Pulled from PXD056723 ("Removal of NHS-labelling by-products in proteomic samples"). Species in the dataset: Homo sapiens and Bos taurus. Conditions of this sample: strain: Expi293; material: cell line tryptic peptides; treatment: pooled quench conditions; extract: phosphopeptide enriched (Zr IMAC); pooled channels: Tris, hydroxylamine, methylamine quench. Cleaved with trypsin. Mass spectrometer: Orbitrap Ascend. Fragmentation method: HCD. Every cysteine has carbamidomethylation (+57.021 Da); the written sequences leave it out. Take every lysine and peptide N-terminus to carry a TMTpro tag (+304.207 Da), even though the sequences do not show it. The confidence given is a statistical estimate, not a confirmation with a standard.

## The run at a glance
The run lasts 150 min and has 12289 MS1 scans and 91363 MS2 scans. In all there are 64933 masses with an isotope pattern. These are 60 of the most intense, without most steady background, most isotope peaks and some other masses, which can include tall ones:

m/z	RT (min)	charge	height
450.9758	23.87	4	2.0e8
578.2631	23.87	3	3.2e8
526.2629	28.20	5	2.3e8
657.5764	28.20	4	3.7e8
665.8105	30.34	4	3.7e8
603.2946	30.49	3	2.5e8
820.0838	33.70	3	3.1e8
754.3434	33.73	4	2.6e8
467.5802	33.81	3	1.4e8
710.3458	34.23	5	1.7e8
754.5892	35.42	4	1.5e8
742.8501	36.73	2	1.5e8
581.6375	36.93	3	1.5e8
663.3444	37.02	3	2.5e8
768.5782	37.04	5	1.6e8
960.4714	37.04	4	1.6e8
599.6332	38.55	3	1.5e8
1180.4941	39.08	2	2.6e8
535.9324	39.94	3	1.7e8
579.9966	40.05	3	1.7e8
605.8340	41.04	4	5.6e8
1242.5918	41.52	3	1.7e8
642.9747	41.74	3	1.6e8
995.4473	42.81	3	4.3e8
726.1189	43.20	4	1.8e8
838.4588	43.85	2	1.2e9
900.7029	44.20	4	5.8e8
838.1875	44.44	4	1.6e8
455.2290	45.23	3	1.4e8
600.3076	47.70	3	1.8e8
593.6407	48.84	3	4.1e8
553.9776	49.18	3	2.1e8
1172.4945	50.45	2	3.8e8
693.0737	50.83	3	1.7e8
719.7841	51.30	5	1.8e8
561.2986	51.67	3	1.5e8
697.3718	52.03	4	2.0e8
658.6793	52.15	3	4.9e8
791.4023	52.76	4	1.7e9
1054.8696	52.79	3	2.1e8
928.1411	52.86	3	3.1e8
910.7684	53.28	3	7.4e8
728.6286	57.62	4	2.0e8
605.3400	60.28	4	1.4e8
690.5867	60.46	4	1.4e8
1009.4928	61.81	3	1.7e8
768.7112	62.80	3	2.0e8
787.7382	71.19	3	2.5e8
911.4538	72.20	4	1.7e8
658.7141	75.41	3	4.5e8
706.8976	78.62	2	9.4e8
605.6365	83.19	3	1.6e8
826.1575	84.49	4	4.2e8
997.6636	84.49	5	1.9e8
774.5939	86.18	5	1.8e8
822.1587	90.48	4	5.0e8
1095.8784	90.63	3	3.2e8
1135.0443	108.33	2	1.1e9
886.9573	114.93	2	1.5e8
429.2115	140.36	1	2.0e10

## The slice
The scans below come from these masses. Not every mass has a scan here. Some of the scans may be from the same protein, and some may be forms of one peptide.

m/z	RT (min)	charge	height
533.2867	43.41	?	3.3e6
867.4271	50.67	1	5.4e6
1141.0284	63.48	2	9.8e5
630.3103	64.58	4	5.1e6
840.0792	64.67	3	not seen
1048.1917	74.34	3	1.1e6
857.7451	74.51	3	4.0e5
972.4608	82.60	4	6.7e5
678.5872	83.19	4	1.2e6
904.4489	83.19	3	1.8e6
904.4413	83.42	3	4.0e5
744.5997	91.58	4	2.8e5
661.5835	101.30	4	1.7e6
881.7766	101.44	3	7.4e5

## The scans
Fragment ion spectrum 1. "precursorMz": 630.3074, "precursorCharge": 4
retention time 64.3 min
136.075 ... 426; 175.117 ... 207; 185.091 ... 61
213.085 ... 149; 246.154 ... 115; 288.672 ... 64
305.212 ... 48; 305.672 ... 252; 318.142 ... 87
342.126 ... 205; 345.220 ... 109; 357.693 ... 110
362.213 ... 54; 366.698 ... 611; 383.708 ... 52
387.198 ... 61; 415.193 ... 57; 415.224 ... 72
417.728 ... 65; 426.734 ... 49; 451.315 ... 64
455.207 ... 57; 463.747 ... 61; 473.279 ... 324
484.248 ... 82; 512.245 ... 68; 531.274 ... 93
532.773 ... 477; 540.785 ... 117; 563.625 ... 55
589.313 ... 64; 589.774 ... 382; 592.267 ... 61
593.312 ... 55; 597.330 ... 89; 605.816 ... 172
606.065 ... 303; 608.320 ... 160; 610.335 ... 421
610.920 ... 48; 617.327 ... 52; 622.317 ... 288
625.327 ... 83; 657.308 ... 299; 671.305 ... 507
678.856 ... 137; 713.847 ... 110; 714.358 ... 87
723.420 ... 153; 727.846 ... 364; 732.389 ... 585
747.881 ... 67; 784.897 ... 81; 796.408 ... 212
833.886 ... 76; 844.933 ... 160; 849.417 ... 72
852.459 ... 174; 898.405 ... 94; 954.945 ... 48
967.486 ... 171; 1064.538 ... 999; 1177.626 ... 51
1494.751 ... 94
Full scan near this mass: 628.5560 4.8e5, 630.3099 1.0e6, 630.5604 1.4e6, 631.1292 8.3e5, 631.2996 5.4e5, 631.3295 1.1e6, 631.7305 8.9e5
Candidate peptides:
1. DRSS(+79.97)PPPGYIPDELHQVAR | very likely, 85%
2. DRS(+79.97)SPPPGYIPDELHQVAR | long shot, 10%
The doubt is over which residue is modified.
Protein: Mitogen-activated protein kinase kinase kinase 2 (MAP3K2, Q9Y2U5)
Fragment annotation, taking the likeliest candidate: 136.075 -> immonium Y; 175.117 -> y1+; 185.091 -> int. PD-CO; 213.085 -> int. PD; 246.154 -> y2+; 288.672 -> b2++; 305.212 -> cleaved tag; 305.672 -> y5++; 318.142 -> int. PGY; 342.126 -> int. PDE; 345.220 -> y3+; 362.213 -> y6++; 366.698 -> b4-H3PO4++; 415.193 -> int. PPGY; 415.224 -> b5-H3PO4++; 417.728 -> y7-H2O++; 426.734 -> y7++; 455.207 -> b5-H2O++; 463.747 -> b6-H3PO4++; 473.279 -> y4+; 484.248 -> y8++; 512.245 -> int. PPPGY; 531.274 -> y14+++; 532.773 -> y9++; 540.785 -> b8-H3PO4++; 563.625 -> y15+++; 589.313 -> y10++; 589.774 -> b8++; 592.267 -> int. PDELH; 593.312 -> y5-NH3+; 605.816 -> p-H3PO4++++; 606.065 -> p-H3PO4++++ M+1; 610.335 -> y5+; 622.317 -> b9-H3PO4++; 625.327 -> int. PPPGYI; 671.305 -> b9++; 678.856 -> b10-H3PO4++; 723.420 -> y6+; 727.846 -> b10++; 732.389 -> b4-H3PO4+; 747.881 -> y13++; 784.897 -> b12-H3PO4++; 796.408 -> y14++; 833.886 -> b12++; 844.933 -> y15++; 849.417 -> b13-H3PO4++; 852.459 -> y7+; 898.405 -> b13++; 954.945 -> b14++; 967.486 -> y8+; 1064.538 -> y9+; 1177.626 -> y10+; 1494.751 -> y13+

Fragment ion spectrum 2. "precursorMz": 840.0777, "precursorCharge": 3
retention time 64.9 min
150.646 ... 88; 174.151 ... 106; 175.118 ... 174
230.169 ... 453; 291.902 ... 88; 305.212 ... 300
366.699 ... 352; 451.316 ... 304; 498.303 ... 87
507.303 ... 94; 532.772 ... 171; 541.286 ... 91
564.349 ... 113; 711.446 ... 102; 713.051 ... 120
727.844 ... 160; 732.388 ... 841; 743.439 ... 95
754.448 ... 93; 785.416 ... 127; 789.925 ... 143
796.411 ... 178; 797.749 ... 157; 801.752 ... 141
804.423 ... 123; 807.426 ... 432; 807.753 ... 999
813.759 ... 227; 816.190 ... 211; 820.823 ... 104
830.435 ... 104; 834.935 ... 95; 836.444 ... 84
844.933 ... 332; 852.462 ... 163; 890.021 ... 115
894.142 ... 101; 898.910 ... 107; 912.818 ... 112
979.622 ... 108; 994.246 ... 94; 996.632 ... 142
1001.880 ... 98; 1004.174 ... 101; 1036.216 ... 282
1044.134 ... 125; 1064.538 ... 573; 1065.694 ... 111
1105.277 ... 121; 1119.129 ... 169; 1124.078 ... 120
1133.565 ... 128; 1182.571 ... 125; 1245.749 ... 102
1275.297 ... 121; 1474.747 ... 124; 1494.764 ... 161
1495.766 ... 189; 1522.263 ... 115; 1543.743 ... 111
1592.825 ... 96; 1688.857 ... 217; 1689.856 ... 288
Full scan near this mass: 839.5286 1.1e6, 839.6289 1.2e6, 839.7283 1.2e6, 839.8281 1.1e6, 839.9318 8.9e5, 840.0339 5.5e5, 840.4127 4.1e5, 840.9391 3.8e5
The same neutral mass as scan 1, in a different charge state. Recurring here: that scan's b10++, y1+, y7+, y9+, y9++, y13+, y14++ and y15++.
Candidate peptides:
1. DRSS(+79.97)PPPGYIPDELHQVAR | very likely, 90%
Protein: Mitogen-activated protein kinase kinase kinase 2 (MAP3K2, Q9Y2U5)
Fragment annotation: 175.118 -> y1+; 305.212 -> cleaved tag; 366.699 -> b4-H3PO4++; 532.772 -> y9++; 727.844 -> b10++; 732.388 -> b4-H3PO4+; 796.411 -> y14++; 807.426 -> p-H3PO4+++; 844.933 -> y15++; 852.462 -> y7+; 1064.538 -> y9+; 1494.764 -> y13+; 1495.766 -> y13+ M+1; 1688.857 -> y15+; 1689.856 -> y15+ M+1

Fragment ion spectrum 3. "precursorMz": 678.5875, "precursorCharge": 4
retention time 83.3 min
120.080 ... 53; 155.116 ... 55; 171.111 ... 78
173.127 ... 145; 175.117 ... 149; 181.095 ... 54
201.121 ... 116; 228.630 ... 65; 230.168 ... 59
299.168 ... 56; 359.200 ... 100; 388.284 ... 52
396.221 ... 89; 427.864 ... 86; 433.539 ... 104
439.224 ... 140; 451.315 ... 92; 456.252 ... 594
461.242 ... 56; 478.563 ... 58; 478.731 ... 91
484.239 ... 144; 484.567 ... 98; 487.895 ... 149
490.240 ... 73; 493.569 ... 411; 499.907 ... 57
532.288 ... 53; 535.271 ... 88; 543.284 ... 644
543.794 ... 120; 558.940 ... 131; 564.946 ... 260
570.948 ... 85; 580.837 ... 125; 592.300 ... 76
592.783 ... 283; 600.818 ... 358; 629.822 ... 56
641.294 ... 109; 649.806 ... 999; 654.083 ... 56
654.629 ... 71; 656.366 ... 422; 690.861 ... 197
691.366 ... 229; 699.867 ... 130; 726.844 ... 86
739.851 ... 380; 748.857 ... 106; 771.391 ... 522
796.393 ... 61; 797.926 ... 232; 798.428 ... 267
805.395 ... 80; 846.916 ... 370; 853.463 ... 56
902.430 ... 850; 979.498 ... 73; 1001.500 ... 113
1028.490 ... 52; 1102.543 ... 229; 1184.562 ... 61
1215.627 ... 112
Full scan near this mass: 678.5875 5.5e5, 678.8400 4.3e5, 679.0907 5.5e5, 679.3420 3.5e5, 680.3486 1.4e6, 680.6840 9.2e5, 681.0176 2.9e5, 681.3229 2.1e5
Candidate peptides:
1. RRGS(+79.97)DIDNPTLTVMDISPPSR | near certain, 99%
Protein: Mitogen-activated protein kinase kinase kinase 2 (MAP3K2, Q9Y2U5)
Fragment annotation: 173.127 -> int. TV-CO; 175.117 -> y1+; 201.121 -> int. TV; 228.630 -> y4++; 359.200 -> y3+; 433.539 -> b8+++; 439.224 -> y4-NH3+; 456.252 -> y4+; 478.731 -> b5++; 535.271 -> b6++; 543.284 -> y5+; 543.794 -> b7-H3PO4++; 570.948 -> b12+++; 592.783 -> b7++; 600.818 -> b8-H3PO4++; 641.294 -> b8-NH3++; 649.806 -> b8++; 656.366 -> y6+; 699.867 -> b10-H3PO4++; 739.851 -> b10-H2O++; 748.857 -> b10++; 771.391 -> y7+; 796.393 -> b11-H2O++; 805.395 -> b11++; 846.916 -> b12-H2O++; 902.430 -> y8+; 979.498 -> b15-H3PO4++; 1001.500 -> y9+; 1028.490 -> b15++; 1102.543 -> y10+; 1184.562 -> b7+; 1215.627 -> y11+

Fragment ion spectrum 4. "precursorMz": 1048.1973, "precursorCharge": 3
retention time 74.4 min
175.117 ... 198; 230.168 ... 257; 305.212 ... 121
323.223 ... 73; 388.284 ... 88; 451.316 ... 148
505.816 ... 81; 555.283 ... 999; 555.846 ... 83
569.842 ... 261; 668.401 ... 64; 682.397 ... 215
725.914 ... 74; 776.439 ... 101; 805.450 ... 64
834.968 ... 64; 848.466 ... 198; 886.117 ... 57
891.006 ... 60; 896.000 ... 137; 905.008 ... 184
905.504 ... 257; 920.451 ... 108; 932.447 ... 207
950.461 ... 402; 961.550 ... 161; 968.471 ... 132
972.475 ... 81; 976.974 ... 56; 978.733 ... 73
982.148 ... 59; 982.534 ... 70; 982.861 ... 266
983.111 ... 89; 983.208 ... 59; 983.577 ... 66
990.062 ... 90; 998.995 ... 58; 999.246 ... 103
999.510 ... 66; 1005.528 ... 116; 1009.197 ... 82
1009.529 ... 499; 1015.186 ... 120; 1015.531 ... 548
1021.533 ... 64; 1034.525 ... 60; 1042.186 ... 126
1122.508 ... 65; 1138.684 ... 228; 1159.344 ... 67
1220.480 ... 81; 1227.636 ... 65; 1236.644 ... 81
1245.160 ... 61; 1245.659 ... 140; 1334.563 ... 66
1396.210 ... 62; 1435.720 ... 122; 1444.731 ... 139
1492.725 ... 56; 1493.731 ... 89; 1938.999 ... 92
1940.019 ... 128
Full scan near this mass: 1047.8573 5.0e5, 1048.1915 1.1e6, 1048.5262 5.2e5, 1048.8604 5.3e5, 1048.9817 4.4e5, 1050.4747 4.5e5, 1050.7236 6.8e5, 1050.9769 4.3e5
Candidate peptides:
1. KLCQPQSTGSLLGDPAASS(+79.97)PPGER as its M+1 isotope | very likely, 85%
2. KLCQPQSTGSLLGDPAAS(+79.97)SPPGER as its M+1 isotope | long shot, 15%
The doubt is over which residue is modified.
Protein: RNA polymerase II elongation factor ELL (ELL, P55199)
Fragment annotation, taking the likeliest candidate: 175.117 -> y1+; 305.212 -> cleaved tag; 505.816 -> b3++; 555.283 -> y5+; 569.842 -> b4++; 682.397 -> b6++; 725.914 -> b7++; 776.439 -> b8++; 848.466 -> b10++; 896.000 -> b11-H2O++; 905.008 -> b11++; 905.504 -> b11++ M+1; 950.461 -> y10-H3PO4+; 961.550 -> b12++; 990.062 -> b13++; 1042.186 -> p-NH3+++; 1122.508 -> y12-H3PO4+; 1138.684 -> b4+; 1220.480 -> y12+; 1245.160 -> b19-H3PO4++; 1245.659 -> b19-H3PO4++ M+1; 1435.720 -> y15-H3PO4+; 1492.725 -> y16-H3PO4+; 1493.731 -> y16-H3PO4+ M+1

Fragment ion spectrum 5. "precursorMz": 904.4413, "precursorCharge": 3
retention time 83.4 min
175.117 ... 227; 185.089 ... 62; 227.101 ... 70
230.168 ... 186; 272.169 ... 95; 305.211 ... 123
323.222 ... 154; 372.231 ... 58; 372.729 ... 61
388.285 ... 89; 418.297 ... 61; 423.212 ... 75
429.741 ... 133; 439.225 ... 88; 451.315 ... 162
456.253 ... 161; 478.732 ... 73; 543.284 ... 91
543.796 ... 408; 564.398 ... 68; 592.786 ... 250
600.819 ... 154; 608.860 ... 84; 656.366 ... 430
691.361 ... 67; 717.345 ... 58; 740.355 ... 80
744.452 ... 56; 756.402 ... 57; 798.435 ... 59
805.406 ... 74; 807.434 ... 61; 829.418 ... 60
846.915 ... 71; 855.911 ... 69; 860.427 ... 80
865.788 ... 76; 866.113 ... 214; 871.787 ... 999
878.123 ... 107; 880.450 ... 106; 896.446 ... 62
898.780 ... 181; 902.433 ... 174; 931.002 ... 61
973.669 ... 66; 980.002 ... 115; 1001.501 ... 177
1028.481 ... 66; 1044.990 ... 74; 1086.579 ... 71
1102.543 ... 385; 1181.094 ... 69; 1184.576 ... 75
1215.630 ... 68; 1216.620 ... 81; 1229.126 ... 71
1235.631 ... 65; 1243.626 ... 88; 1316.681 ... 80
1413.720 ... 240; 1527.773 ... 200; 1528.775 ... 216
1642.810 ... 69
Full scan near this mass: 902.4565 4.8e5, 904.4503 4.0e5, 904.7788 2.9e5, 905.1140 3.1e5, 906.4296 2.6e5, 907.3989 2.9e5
Same neutral mass as scan 3, at another charge and at about the same time. Shared peaks include that scan's y1+, y4+, y5+, y6+, y8+, y9+, y10+ and y11+.
Candidate peptides:
1. RRGS(+79.97)DIDNPTLTVMDISPPSR | near certain, 99%
Protein: Mitogen-activated protein kinase kinase kinase 2 (MAP3K2, Q9Y2U5)
Fragment annotation: 175.117 -> y1+; 185.089 -> int. SP; 305.211 -> cleaved tag; 372.231 -> b4-H3PO4++; 429.741 -> b5-H3PO4++; 439.225 -> y4-NH3+; 456.253 -> y4+; 478.732 -> b5++; 543.284 -> y5+; 543.796 -> b7-H3PO4++; 592.786 -> b7++; 600.819 -> b8-H3PO4++; 656.366 -> y6+; 805.406 -> b11++; 846.915 -> b12-H2O++; 871.787 -> p-H3PO4+++; 896.446 -> b13-H2O++; 898.780 -> p-NH3+++; 902.433 -> y8+; 1001.501 -> y9+; 1028.481 -> b15++; 1086.579 -> b7-H3PO4+; 1102.543 -> y10+; 1215.630 -> y11+; 1316.681 -> y12+; 1413.720 -> y13+; 1527.773 -> y14+; 1528.775 -> y14+ M+1; 1642.810 -> y15+

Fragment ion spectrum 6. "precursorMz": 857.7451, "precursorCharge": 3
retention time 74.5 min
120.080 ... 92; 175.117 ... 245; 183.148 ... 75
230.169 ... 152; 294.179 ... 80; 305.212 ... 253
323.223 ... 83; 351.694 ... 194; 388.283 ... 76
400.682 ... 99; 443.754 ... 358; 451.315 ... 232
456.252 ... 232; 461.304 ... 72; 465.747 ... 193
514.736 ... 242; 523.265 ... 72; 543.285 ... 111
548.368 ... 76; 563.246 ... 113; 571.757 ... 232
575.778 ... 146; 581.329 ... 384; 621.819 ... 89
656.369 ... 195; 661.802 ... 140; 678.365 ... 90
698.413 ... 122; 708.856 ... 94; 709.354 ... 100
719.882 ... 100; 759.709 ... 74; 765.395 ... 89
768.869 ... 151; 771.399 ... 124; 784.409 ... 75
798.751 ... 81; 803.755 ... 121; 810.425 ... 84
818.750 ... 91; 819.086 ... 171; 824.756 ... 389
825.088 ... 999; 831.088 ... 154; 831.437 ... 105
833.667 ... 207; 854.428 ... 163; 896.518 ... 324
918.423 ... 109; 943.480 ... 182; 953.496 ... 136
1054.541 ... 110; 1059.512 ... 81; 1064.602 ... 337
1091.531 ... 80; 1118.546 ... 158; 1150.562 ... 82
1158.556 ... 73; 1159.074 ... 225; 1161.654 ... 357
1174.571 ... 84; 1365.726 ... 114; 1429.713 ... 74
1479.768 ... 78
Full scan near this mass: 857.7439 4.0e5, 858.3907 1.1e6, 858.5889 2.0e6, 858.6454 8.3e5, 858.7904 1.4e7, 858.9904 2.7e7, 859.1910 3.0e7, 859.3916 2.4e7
Against scan 5, this peptide measures about 140.09 Da lighter. Recurring here: that scan's y1+, y4+, y5+ and y6+.
Candidate peptides:
1. RGS(+79.97)DIDNPTLTVM(+15.99)DISPPSR | near certain, 99%
Protein: Mitogen-activated protein kinase kinase kinase 2 (MAP3K2, Q9Y2U5)
Fragment annotation: 175.117 -> y1+; 294.179 -> b3-H3PO4++; 305.212 -> cleaved tag; 351.694 -> b4-H3PO4++; 400.682 -> b4++; 456.252 -> y4+; 461.304 -> b1+; 465.747 -> b6-H3PO4++; 514.736 -> b6++; 543.285 -> y5+; 563.246 -> b7-NH3++; 571.757 -> b7++; 621.819 -> b9-H3PO4++; 656.369 -> y6+; 661.802 -> b9-H2O++; 678.365 -> b10-H3PO4++; 768.869 -> b11-H2O++; 771.399 -> y7+; 825.088 -> p-H3PO4+++; 854.428 -> y8-CH4SO+; 918.423 -> y8+; 953.496 -> y9-CH4SO+; 1054.541 -> y10-CH4SO+; 1118.546 -> y10+; 1365.726 -> y13-CH4SO+; 1429.713 -> y13+; 1479.768 -> y14-CH4SO+

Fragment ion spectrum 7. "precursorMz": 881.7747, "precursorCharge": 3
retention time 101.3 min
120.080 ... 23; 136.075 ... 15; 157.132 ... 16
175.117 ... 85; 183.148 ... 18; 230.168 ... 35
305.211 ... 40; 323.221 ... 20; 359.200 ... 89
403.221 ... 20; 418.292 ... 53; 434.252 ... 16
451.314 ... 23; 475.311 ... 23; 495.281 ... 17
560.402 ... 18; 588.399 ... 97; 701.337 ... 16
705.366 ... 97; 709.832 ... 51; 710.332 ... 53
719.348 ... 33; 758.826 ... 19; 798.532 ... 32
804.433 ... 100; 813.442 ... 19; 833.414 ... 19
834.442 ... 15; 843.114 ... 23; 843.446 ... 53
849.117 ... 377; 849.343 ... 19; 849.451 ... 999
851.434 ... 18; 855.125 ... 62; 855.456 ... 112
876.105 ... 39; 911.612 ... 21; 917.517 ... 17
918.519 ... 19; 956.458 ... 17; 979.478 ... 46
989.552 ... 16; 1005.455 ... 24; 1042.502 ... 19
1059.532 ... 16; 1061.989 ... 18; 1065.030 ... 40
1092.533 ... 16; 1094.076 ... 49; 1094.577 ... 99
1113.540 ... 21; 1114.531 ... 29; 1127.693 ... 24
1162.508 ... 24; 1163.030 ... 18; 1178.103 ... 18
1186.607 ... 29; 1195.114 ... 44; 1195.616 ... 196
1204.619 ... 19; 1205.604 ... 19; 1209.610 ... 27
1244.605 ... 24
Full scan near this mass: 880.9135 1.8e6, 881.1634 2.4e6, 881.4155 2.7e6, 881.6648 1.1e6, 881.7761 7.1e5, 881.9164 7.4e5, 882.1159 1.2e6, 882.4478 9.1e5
Candidate peptides:
1. LGLPLLTDCAQPSRPHGS(+79.97)PSR | very likely, 90%
2. LGLPLLTDCAQPS(+79.97)RPHGSPSR | long shot, 5%
The doubt is over which residue is modified.
Protein: RNA polymerase II elongation factor ELL (ELL, P55199)
Fragment annotation, taking the likeliest candidate: 175.117 -> y1+; 305.211 -> cleaved tag; 359.200 -> y3+; 418.292 -> b1+; 475.311 -> b2+; 560.402 -> a3+; 588.399 -> b3+; 709.832 -> y13-H3PO4++; 710.332 -> y13-H3PO4++ M+1; 719.348 -> y7-H3PO4+; 758.826 -> y13++; 798.532 -> b5+; 849.117 -> p-H3PO4+++; 849.451 -> p-H3PO4+++ M+1; 876.105 -> p-NH3+++; 911.612 -> b6+; 979.478 -> y18-H3PO4++; 1059.532 -> y10-H3PO4+; 1094.076 -> b18-H3PO4++; 1094.577 -> b18-H3PO4++ M+1; 1113.540 -> y20++; 1127.693 -> b8+

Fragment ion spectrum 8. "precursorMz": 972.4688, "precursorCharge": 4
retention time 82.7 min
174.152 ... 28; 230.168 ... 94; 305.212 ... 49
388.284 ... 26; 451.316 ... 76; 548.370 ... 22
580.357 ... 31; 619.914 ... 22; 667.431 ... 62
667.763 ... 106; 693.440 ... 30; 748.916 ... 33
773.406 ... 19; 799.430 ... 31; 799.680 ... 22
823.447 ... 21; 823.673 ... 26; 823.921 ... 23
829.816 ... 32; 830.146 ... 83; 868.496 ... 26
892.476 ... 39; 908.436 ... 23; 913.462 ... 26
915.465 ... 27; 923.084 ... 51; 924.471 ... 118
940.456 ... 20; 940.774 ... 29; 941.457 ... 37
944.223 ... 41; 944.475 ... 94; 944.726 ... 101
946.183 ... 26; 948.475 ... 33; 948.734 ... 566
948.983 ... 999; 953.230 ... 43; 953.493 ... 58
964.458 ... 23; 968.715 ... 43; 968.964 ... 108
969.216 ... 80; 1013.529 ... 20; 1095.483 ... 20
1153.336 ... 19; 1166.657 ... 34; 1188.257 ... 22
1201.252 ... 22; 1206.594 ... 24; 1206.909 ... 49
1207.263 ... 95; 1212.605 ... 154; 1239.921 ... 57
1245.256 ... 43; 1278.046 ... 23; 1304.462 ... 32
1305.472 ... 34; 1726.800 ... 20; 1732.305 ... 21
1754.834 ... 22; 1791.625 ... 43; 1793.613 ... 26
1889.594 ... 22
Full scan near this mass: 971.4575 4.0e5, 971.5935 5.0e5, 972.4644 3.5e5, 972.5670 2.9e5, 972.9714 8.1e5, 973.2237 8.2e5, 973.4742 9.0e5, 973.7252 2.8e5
Candidate peptides:
1. YLNEYGAPDAGGLEHVPLGWS(+79.97)YWYALEK | long shot, 20%
2. YLNEYGAPDAGGLEHVPLGWSYWY(+79.97)ALEK | long shot, 15%
3. YLNEYGAPDAGGLEHVPLGWSY(+79.97)WYALEK | long shot, 15%
The doubt is over which residue is modified.
Protein: N-acetylglucosamine-6-sulfatase (GNS, P15586), if the peptide is right
Fragment annotation, taking the likeliest candidate: 305.212 -> cleaved tag; 451.316 -> y1+; 580.357 -> y2+; 693.440 -> y3+; 940.456 -> y12-NH3++; 1212.605 -> b8+; 1754.834 -> b14+

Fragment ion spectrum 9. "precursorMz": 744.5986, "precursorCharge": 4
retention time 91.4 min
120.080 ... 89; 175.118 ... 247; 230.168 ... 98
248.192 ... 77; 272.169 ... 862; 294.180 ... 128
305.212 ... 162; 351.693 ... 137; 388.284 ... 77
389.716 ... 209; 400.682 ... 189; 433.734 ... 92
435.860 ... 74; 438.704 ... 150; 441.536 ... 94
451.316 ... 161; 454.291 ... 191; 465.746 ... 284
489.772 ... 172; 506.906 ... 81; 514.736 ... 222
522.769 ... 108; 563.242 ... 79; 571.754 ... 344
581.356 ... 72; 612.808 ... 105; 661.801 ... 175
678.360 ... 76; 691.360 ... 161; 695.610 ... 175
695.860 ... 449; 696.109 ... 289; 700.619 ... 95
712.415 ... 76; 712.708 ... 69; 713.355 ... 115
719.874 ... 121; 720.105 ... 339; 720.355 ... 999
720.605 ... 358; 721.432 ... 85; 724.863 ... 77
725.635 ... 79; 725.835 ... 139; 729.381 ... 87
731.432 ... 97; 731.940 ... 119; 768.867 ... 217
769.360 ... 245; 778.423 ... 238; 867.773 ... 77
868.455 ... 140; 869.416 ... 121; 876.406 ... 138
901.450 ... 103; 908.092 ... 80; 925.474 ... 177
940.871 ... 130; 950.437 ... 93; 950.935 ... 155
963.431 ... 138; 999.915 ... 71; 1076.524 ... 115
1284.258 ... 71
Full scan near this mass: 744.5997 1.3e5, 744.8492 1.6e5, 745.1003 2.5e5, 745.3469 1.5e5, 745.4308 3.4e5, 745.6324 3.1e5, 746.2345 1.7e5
Relative to scan 6, the neutral mass is about 404.15 Da heavier. Shared peaks include that scan's b4++, b6++, b7++ and y1+.
Candidate peptides:
1. RGS(+79.97)DIDNPTLTVMDISPPSRS(+79.97)PR | very likely, 90%
2. RGS(+79.97)DIDNPTLTVMDISPPS(+79.97)RSPR | long shot, 5%
The doubt is over which residue is modified.
Protein: Mitogen-activated protein kinase kinase kinase 2 (MAP3K2, Q9Y2U5)
Fragment annotation, taking the likeliest candidate: 175.118 -> y1+; 272.169 -> y2+; 294.180 -> b3-H3PO4++; 305.212 -> cleaved tag; 351.693 -> b4-H3PO4++; 389.716 -> y7-H3PO4++; 400.682 -> b4++; 438.704 -> y7++; 441.536 -> y11+++; 465.746 -> b6-H3PO4++; 489.772 -> y9-H3PO4++; 514.736 -> b6++; 522.769 -> b7-H3PO4++; 563.242 -> b7-NH3++; 571.754 -> b7++; 612.808 -> y11-H3PO4++; 661.801 -> y11++; 678.360 -> b10-H3PO4++; 720.105 -> p-H3PO4++++; 720.355 -> p-H3PO4++++ M+1; 720.605 -> p-H3PO4++++ M+2; 768.867 -> b11-H2O++; 769.360 -> b11-NH3++; 778.423 -> y7-H3PO4+; 868.455 -> y16-H3PO4++; 876.406 -> y7+; 901.450 -> b14-H3PO4++; 925.474 -> y17-H3PO4++; 950.437 -> b14++; 950.935 -> b14++ M+1; 963.431 -> y8+; 1076.524 -> y9+

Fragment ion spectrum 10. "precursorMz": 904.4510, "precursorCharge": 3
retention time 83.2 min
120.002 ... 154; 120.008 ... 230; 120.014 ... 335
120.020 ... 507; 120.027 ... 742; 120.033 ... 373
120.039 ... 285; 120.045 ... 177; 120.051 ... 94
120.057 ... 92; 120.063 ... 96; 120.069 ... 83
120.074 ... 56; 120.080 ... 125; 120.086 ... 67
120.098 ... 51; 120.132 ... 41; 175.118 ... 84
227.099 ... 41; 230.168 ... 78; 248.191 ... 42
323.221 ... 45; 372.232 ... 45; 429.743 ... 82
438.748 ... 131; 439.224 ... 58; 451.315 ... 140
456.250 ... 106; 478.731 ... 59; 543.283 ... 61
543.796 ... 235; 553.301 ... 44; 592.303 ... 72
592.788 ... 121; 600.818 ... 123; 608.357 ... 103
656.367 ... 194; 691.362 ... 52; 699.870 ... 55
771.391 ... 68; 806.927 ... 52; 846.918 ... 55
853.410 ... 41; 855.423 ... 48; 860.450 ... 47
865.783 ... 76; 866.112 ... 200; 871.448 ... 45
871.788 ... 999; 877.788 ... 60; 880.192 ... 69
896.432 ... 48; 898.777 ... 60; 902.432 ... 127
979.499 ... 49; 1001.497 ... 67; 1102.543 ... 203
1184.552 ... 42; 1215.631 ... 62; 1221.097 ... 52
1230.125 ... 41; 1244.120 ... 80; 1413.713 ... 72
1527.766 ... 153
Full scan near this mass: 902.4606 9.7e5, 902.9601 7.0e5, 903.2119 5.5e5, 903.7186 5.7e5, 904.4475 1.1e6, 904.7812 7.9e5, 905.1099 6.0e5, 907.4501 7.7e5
Same neutral mass as scan 3, at another charge and at about the same time. Shared peaks include that scan's y4+, y5+, y6+, y7+, y8+, y9+, y10+ and y11+.
Candidate peptides:
1. RRGS(+79.97)DIDNPTLTVMDISPPSR | near certain, 99%
Protein: Mitogen-activated protein kinase kinase kinase 2 (MAP3K2, Q9Y2U5)
Fragment annotation: 175.118 -> y1+; 372.232 -> b4-H3PO4++; 429.743 -> b5-H3PO4++; 439.224 -> y4-NH3+; 456.250 -> y4+; 478.731 -> b5++; 543.283 -> y5+; 543.796 -> b7-H3PO4++; 592.788 -> b7++; 600.818 -> b8-H3PO4++; 656.367 -> y6+; 699.870 -> b10-H3PO4++; 771.391 -> y7+; 806.927 -> b12-H3PO4++; 846.918 -> b12-H2O++; 871.788 -> p-H3PO4+++; 898.777 -> p-NH3+++; 902.432 -> y8+; 979.499 -> b15-H3PO4++; 1001.497 -> y9+; 1102.543 -> y10+; 1184.552 -> b7+; 1215.631 -> y11+; 1413.713 -> y13+; 1527.766 -> y14+

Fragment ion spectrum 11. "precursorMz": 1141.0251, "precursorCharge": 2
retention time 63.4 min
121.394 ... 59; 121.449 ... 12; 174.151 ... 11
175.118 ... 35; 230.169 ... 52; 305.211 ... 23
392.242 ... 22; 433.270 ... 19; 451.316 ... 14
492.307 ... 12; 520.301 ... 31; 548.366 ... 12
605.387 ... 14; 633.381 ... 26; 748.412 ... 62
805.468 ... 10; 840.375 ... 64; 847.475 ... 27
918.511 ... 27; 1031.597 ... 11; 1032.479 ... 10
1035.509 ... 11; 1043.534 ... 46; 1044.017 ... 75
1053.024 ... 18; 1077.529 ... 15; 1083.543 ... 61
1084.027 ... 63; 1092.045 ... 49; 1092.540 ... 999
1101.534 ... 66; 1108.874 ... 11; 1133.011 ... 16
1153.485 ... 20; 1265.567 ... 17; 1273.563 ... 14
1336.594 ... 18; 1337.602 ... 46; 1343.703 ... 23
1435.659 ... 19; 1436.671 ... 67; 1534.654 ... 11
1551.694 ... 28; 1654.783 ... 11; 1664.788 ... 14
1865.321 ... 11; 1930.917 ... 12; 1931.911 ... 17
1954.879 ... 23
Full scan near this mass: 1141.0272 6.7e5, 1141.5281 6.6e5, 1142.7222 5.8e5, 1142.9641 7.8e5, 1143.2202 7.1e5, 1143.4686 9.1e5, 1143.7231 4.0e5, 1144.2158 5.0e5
Candidate peptides:
1. SQIDVALS(+79.97)QDSTYQGER | near certain, 98%
Protein: Regulator of nonsense transcripts 1 (UPF1, Q92900)
Fragment annotation: 175.118 -> y1+; 305.211 -> cleaved tag; 392.242 -> b1+; 492.307 -> a2+; 520.301 -> b2+; 605.387 -> a3+; 633.381 -> b3+; 748.412 -> b4+; 840.375 -> y7+; 847.475 -> b5+; 918.511 -> b6+; 1031.597 -> b7+; 1092.045 -> p-H3PO4++; 1265.567 -> y11-H3PO4+; 1336.594 -> y12-H3PO4+; 1343.703 -> b10-H3PO4+; 1435.659 -> y13-H3PO4+

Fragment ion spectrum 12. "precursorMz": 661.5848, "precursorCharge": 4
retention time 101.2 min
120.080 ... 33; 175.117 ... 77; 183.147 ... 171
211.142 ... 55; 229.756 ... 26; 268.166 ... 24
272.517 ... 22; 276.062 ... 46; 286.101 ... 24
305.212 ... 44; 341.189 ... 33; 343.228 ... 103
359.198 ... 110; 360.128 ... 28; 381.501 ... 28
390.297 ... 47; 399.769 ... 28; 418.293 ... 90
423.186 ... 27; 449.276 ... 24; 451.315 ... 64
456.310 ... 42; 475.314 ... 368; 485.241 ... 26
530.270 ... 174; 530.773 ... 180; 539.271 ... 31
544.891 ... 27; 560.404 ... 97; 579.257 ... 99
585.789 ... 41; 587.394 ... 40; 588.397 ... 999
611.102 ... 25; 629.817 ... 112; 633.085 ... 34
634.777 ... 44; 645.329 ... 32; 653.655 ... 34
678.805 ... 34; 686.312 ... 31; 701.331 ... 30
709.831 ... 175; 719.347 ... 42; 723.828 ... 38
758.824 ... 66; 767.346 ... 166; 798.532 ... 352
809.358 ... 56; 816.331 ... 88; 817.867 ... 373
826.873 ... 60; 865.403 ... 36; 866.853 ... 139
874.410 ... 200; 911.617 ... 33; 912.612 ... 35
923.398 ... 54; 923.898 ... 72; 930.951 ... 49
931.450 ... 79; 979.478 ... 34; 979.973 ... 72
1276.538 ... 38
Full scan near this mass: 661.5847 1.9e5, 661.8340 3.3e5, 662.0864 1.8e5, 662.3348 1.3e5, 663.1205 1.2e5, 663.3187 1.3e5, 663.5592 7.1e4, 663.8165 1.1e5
The same neutral mass as scan 7, in a different charge state and at about the same time. Recurring here: that scan's b1+, b2+, b3+, b5+, b6+, y1+, y3+ and y13++.
Candidate peptides:
1. LGLPLLTDCAQPSRPHGS(+79.97)PSR | very likely, 95%
Protein: RNA polymerase II elongation factor ELL (ELL, P55199)
Fragment annotation: 175.117 -> y1+; 183.147 -> int. LP-CO; 211.142 -> int. LP; 276.062 -> int. DC; 305.212 -> cleaved tag; 341.189 -> y3-H2O+; 359.198 -> y3+; 360.128 -> int. CAQ; 390.297 -> a1+; 418.293 -> b1+; 475.314 -> b2+; 485.241 -> y5-H3PO4+; 530.270 -> y10-H3PO4++; 530.773 -> y10-H3PO4++ M+1; 560.404 -> a3+; 579.257 -> y10++; 588.397 -> b3+; 629.817 -> y12-H3PO4++; 634.777 -> y11-NH3++; 678.805 -> y12++; 709.831 -> y13-H3PO4++; 719.347 -> y7-H3PO4+; 758.824 -> y13++; 767.346 -> y14-H3PO4++; 798.532 -> b5+; 816.331 -> y14++; 817.867 -> y15-H3PO4++; 866.853 -> y15++; 874.410 -> y16-H3PO4++; 911.617 -> b6+; 923.398 -> y16++; 923.898 -> y16++ M+1; 930.951 -> y17-H3PO4++; 931.450 -> y17-H3PO4++ M+1; 979.478 -> y18-H3PO4++; 979.973 -> y18-H3PO4++ M+1

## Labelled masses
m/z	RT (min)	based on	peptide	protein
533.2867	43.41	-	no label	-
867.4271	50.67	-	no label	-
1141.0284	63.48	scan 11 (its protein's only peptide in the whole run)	SQIDVALS(+79.97)QDSTYQGER	UPF1 (rests on one peptide)
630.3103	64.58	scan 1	DRSS(+79.97)PPPGYIPDELHQVAR (site uncertain)	MAP3K2
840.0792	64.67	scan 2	DRSS(+79.97)PPPGYIPDELHQVAR	MAP3K2
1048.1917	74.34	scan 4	KLCQPQSTGSLLGDPAASS(+79.97)PPGER as its M+1 isotope (site uncertain)	ELL
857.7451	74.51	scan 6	RGS(+79.97)DIDNPTLTVM(+15.99)DISPPSR	MAP3K2
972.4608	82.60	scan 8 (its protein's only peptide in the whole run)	YLNEYGAPDAGGLEHVPLGWS(+79.97)YWYALEK (only a guess)	GNS, if the peptide is right (rests on one peptide)
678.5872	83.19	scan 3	RRGS(+79.97)DIDNPTLTVMDISPPSR	MAP3K2
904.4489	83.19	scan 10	RRGS(+79.97)DIDNPTLTVMDISPPSR	MAP3K2
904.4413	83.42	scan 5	RRGS(+79.97)DIDNPTLTVMDISPPSR	MAP3K2
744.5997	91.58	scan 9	RGS(+79.97)DIDNPTLTVMDISPPSRS(+79.97)PR (site uncertain)	MAP3K2
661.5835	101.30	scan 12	LGLPLLTDCAQPSRPHGS(+79.97)PSR	ELL
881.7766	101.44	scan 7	LGLPLLTDCAQPSRPHGS(+79.97)PSR (site uncertain)	ELL

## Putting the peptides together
- Scans 1, 2, 3, 5, 6, 9 and 10: 4 peptides of Mitogen-activated protein kinase kinase kinase 2 (MAP3K2, Q9Y2U5). These scans cover residues 161-179 and 328-351 of its 619 residues.
- Scans 4, 7 and 12: 2 peptides of RNA polymerase II elongation factor ELL (ELL, P55199). These scans cover residues 291-314 and 425-445 of its 621 residues.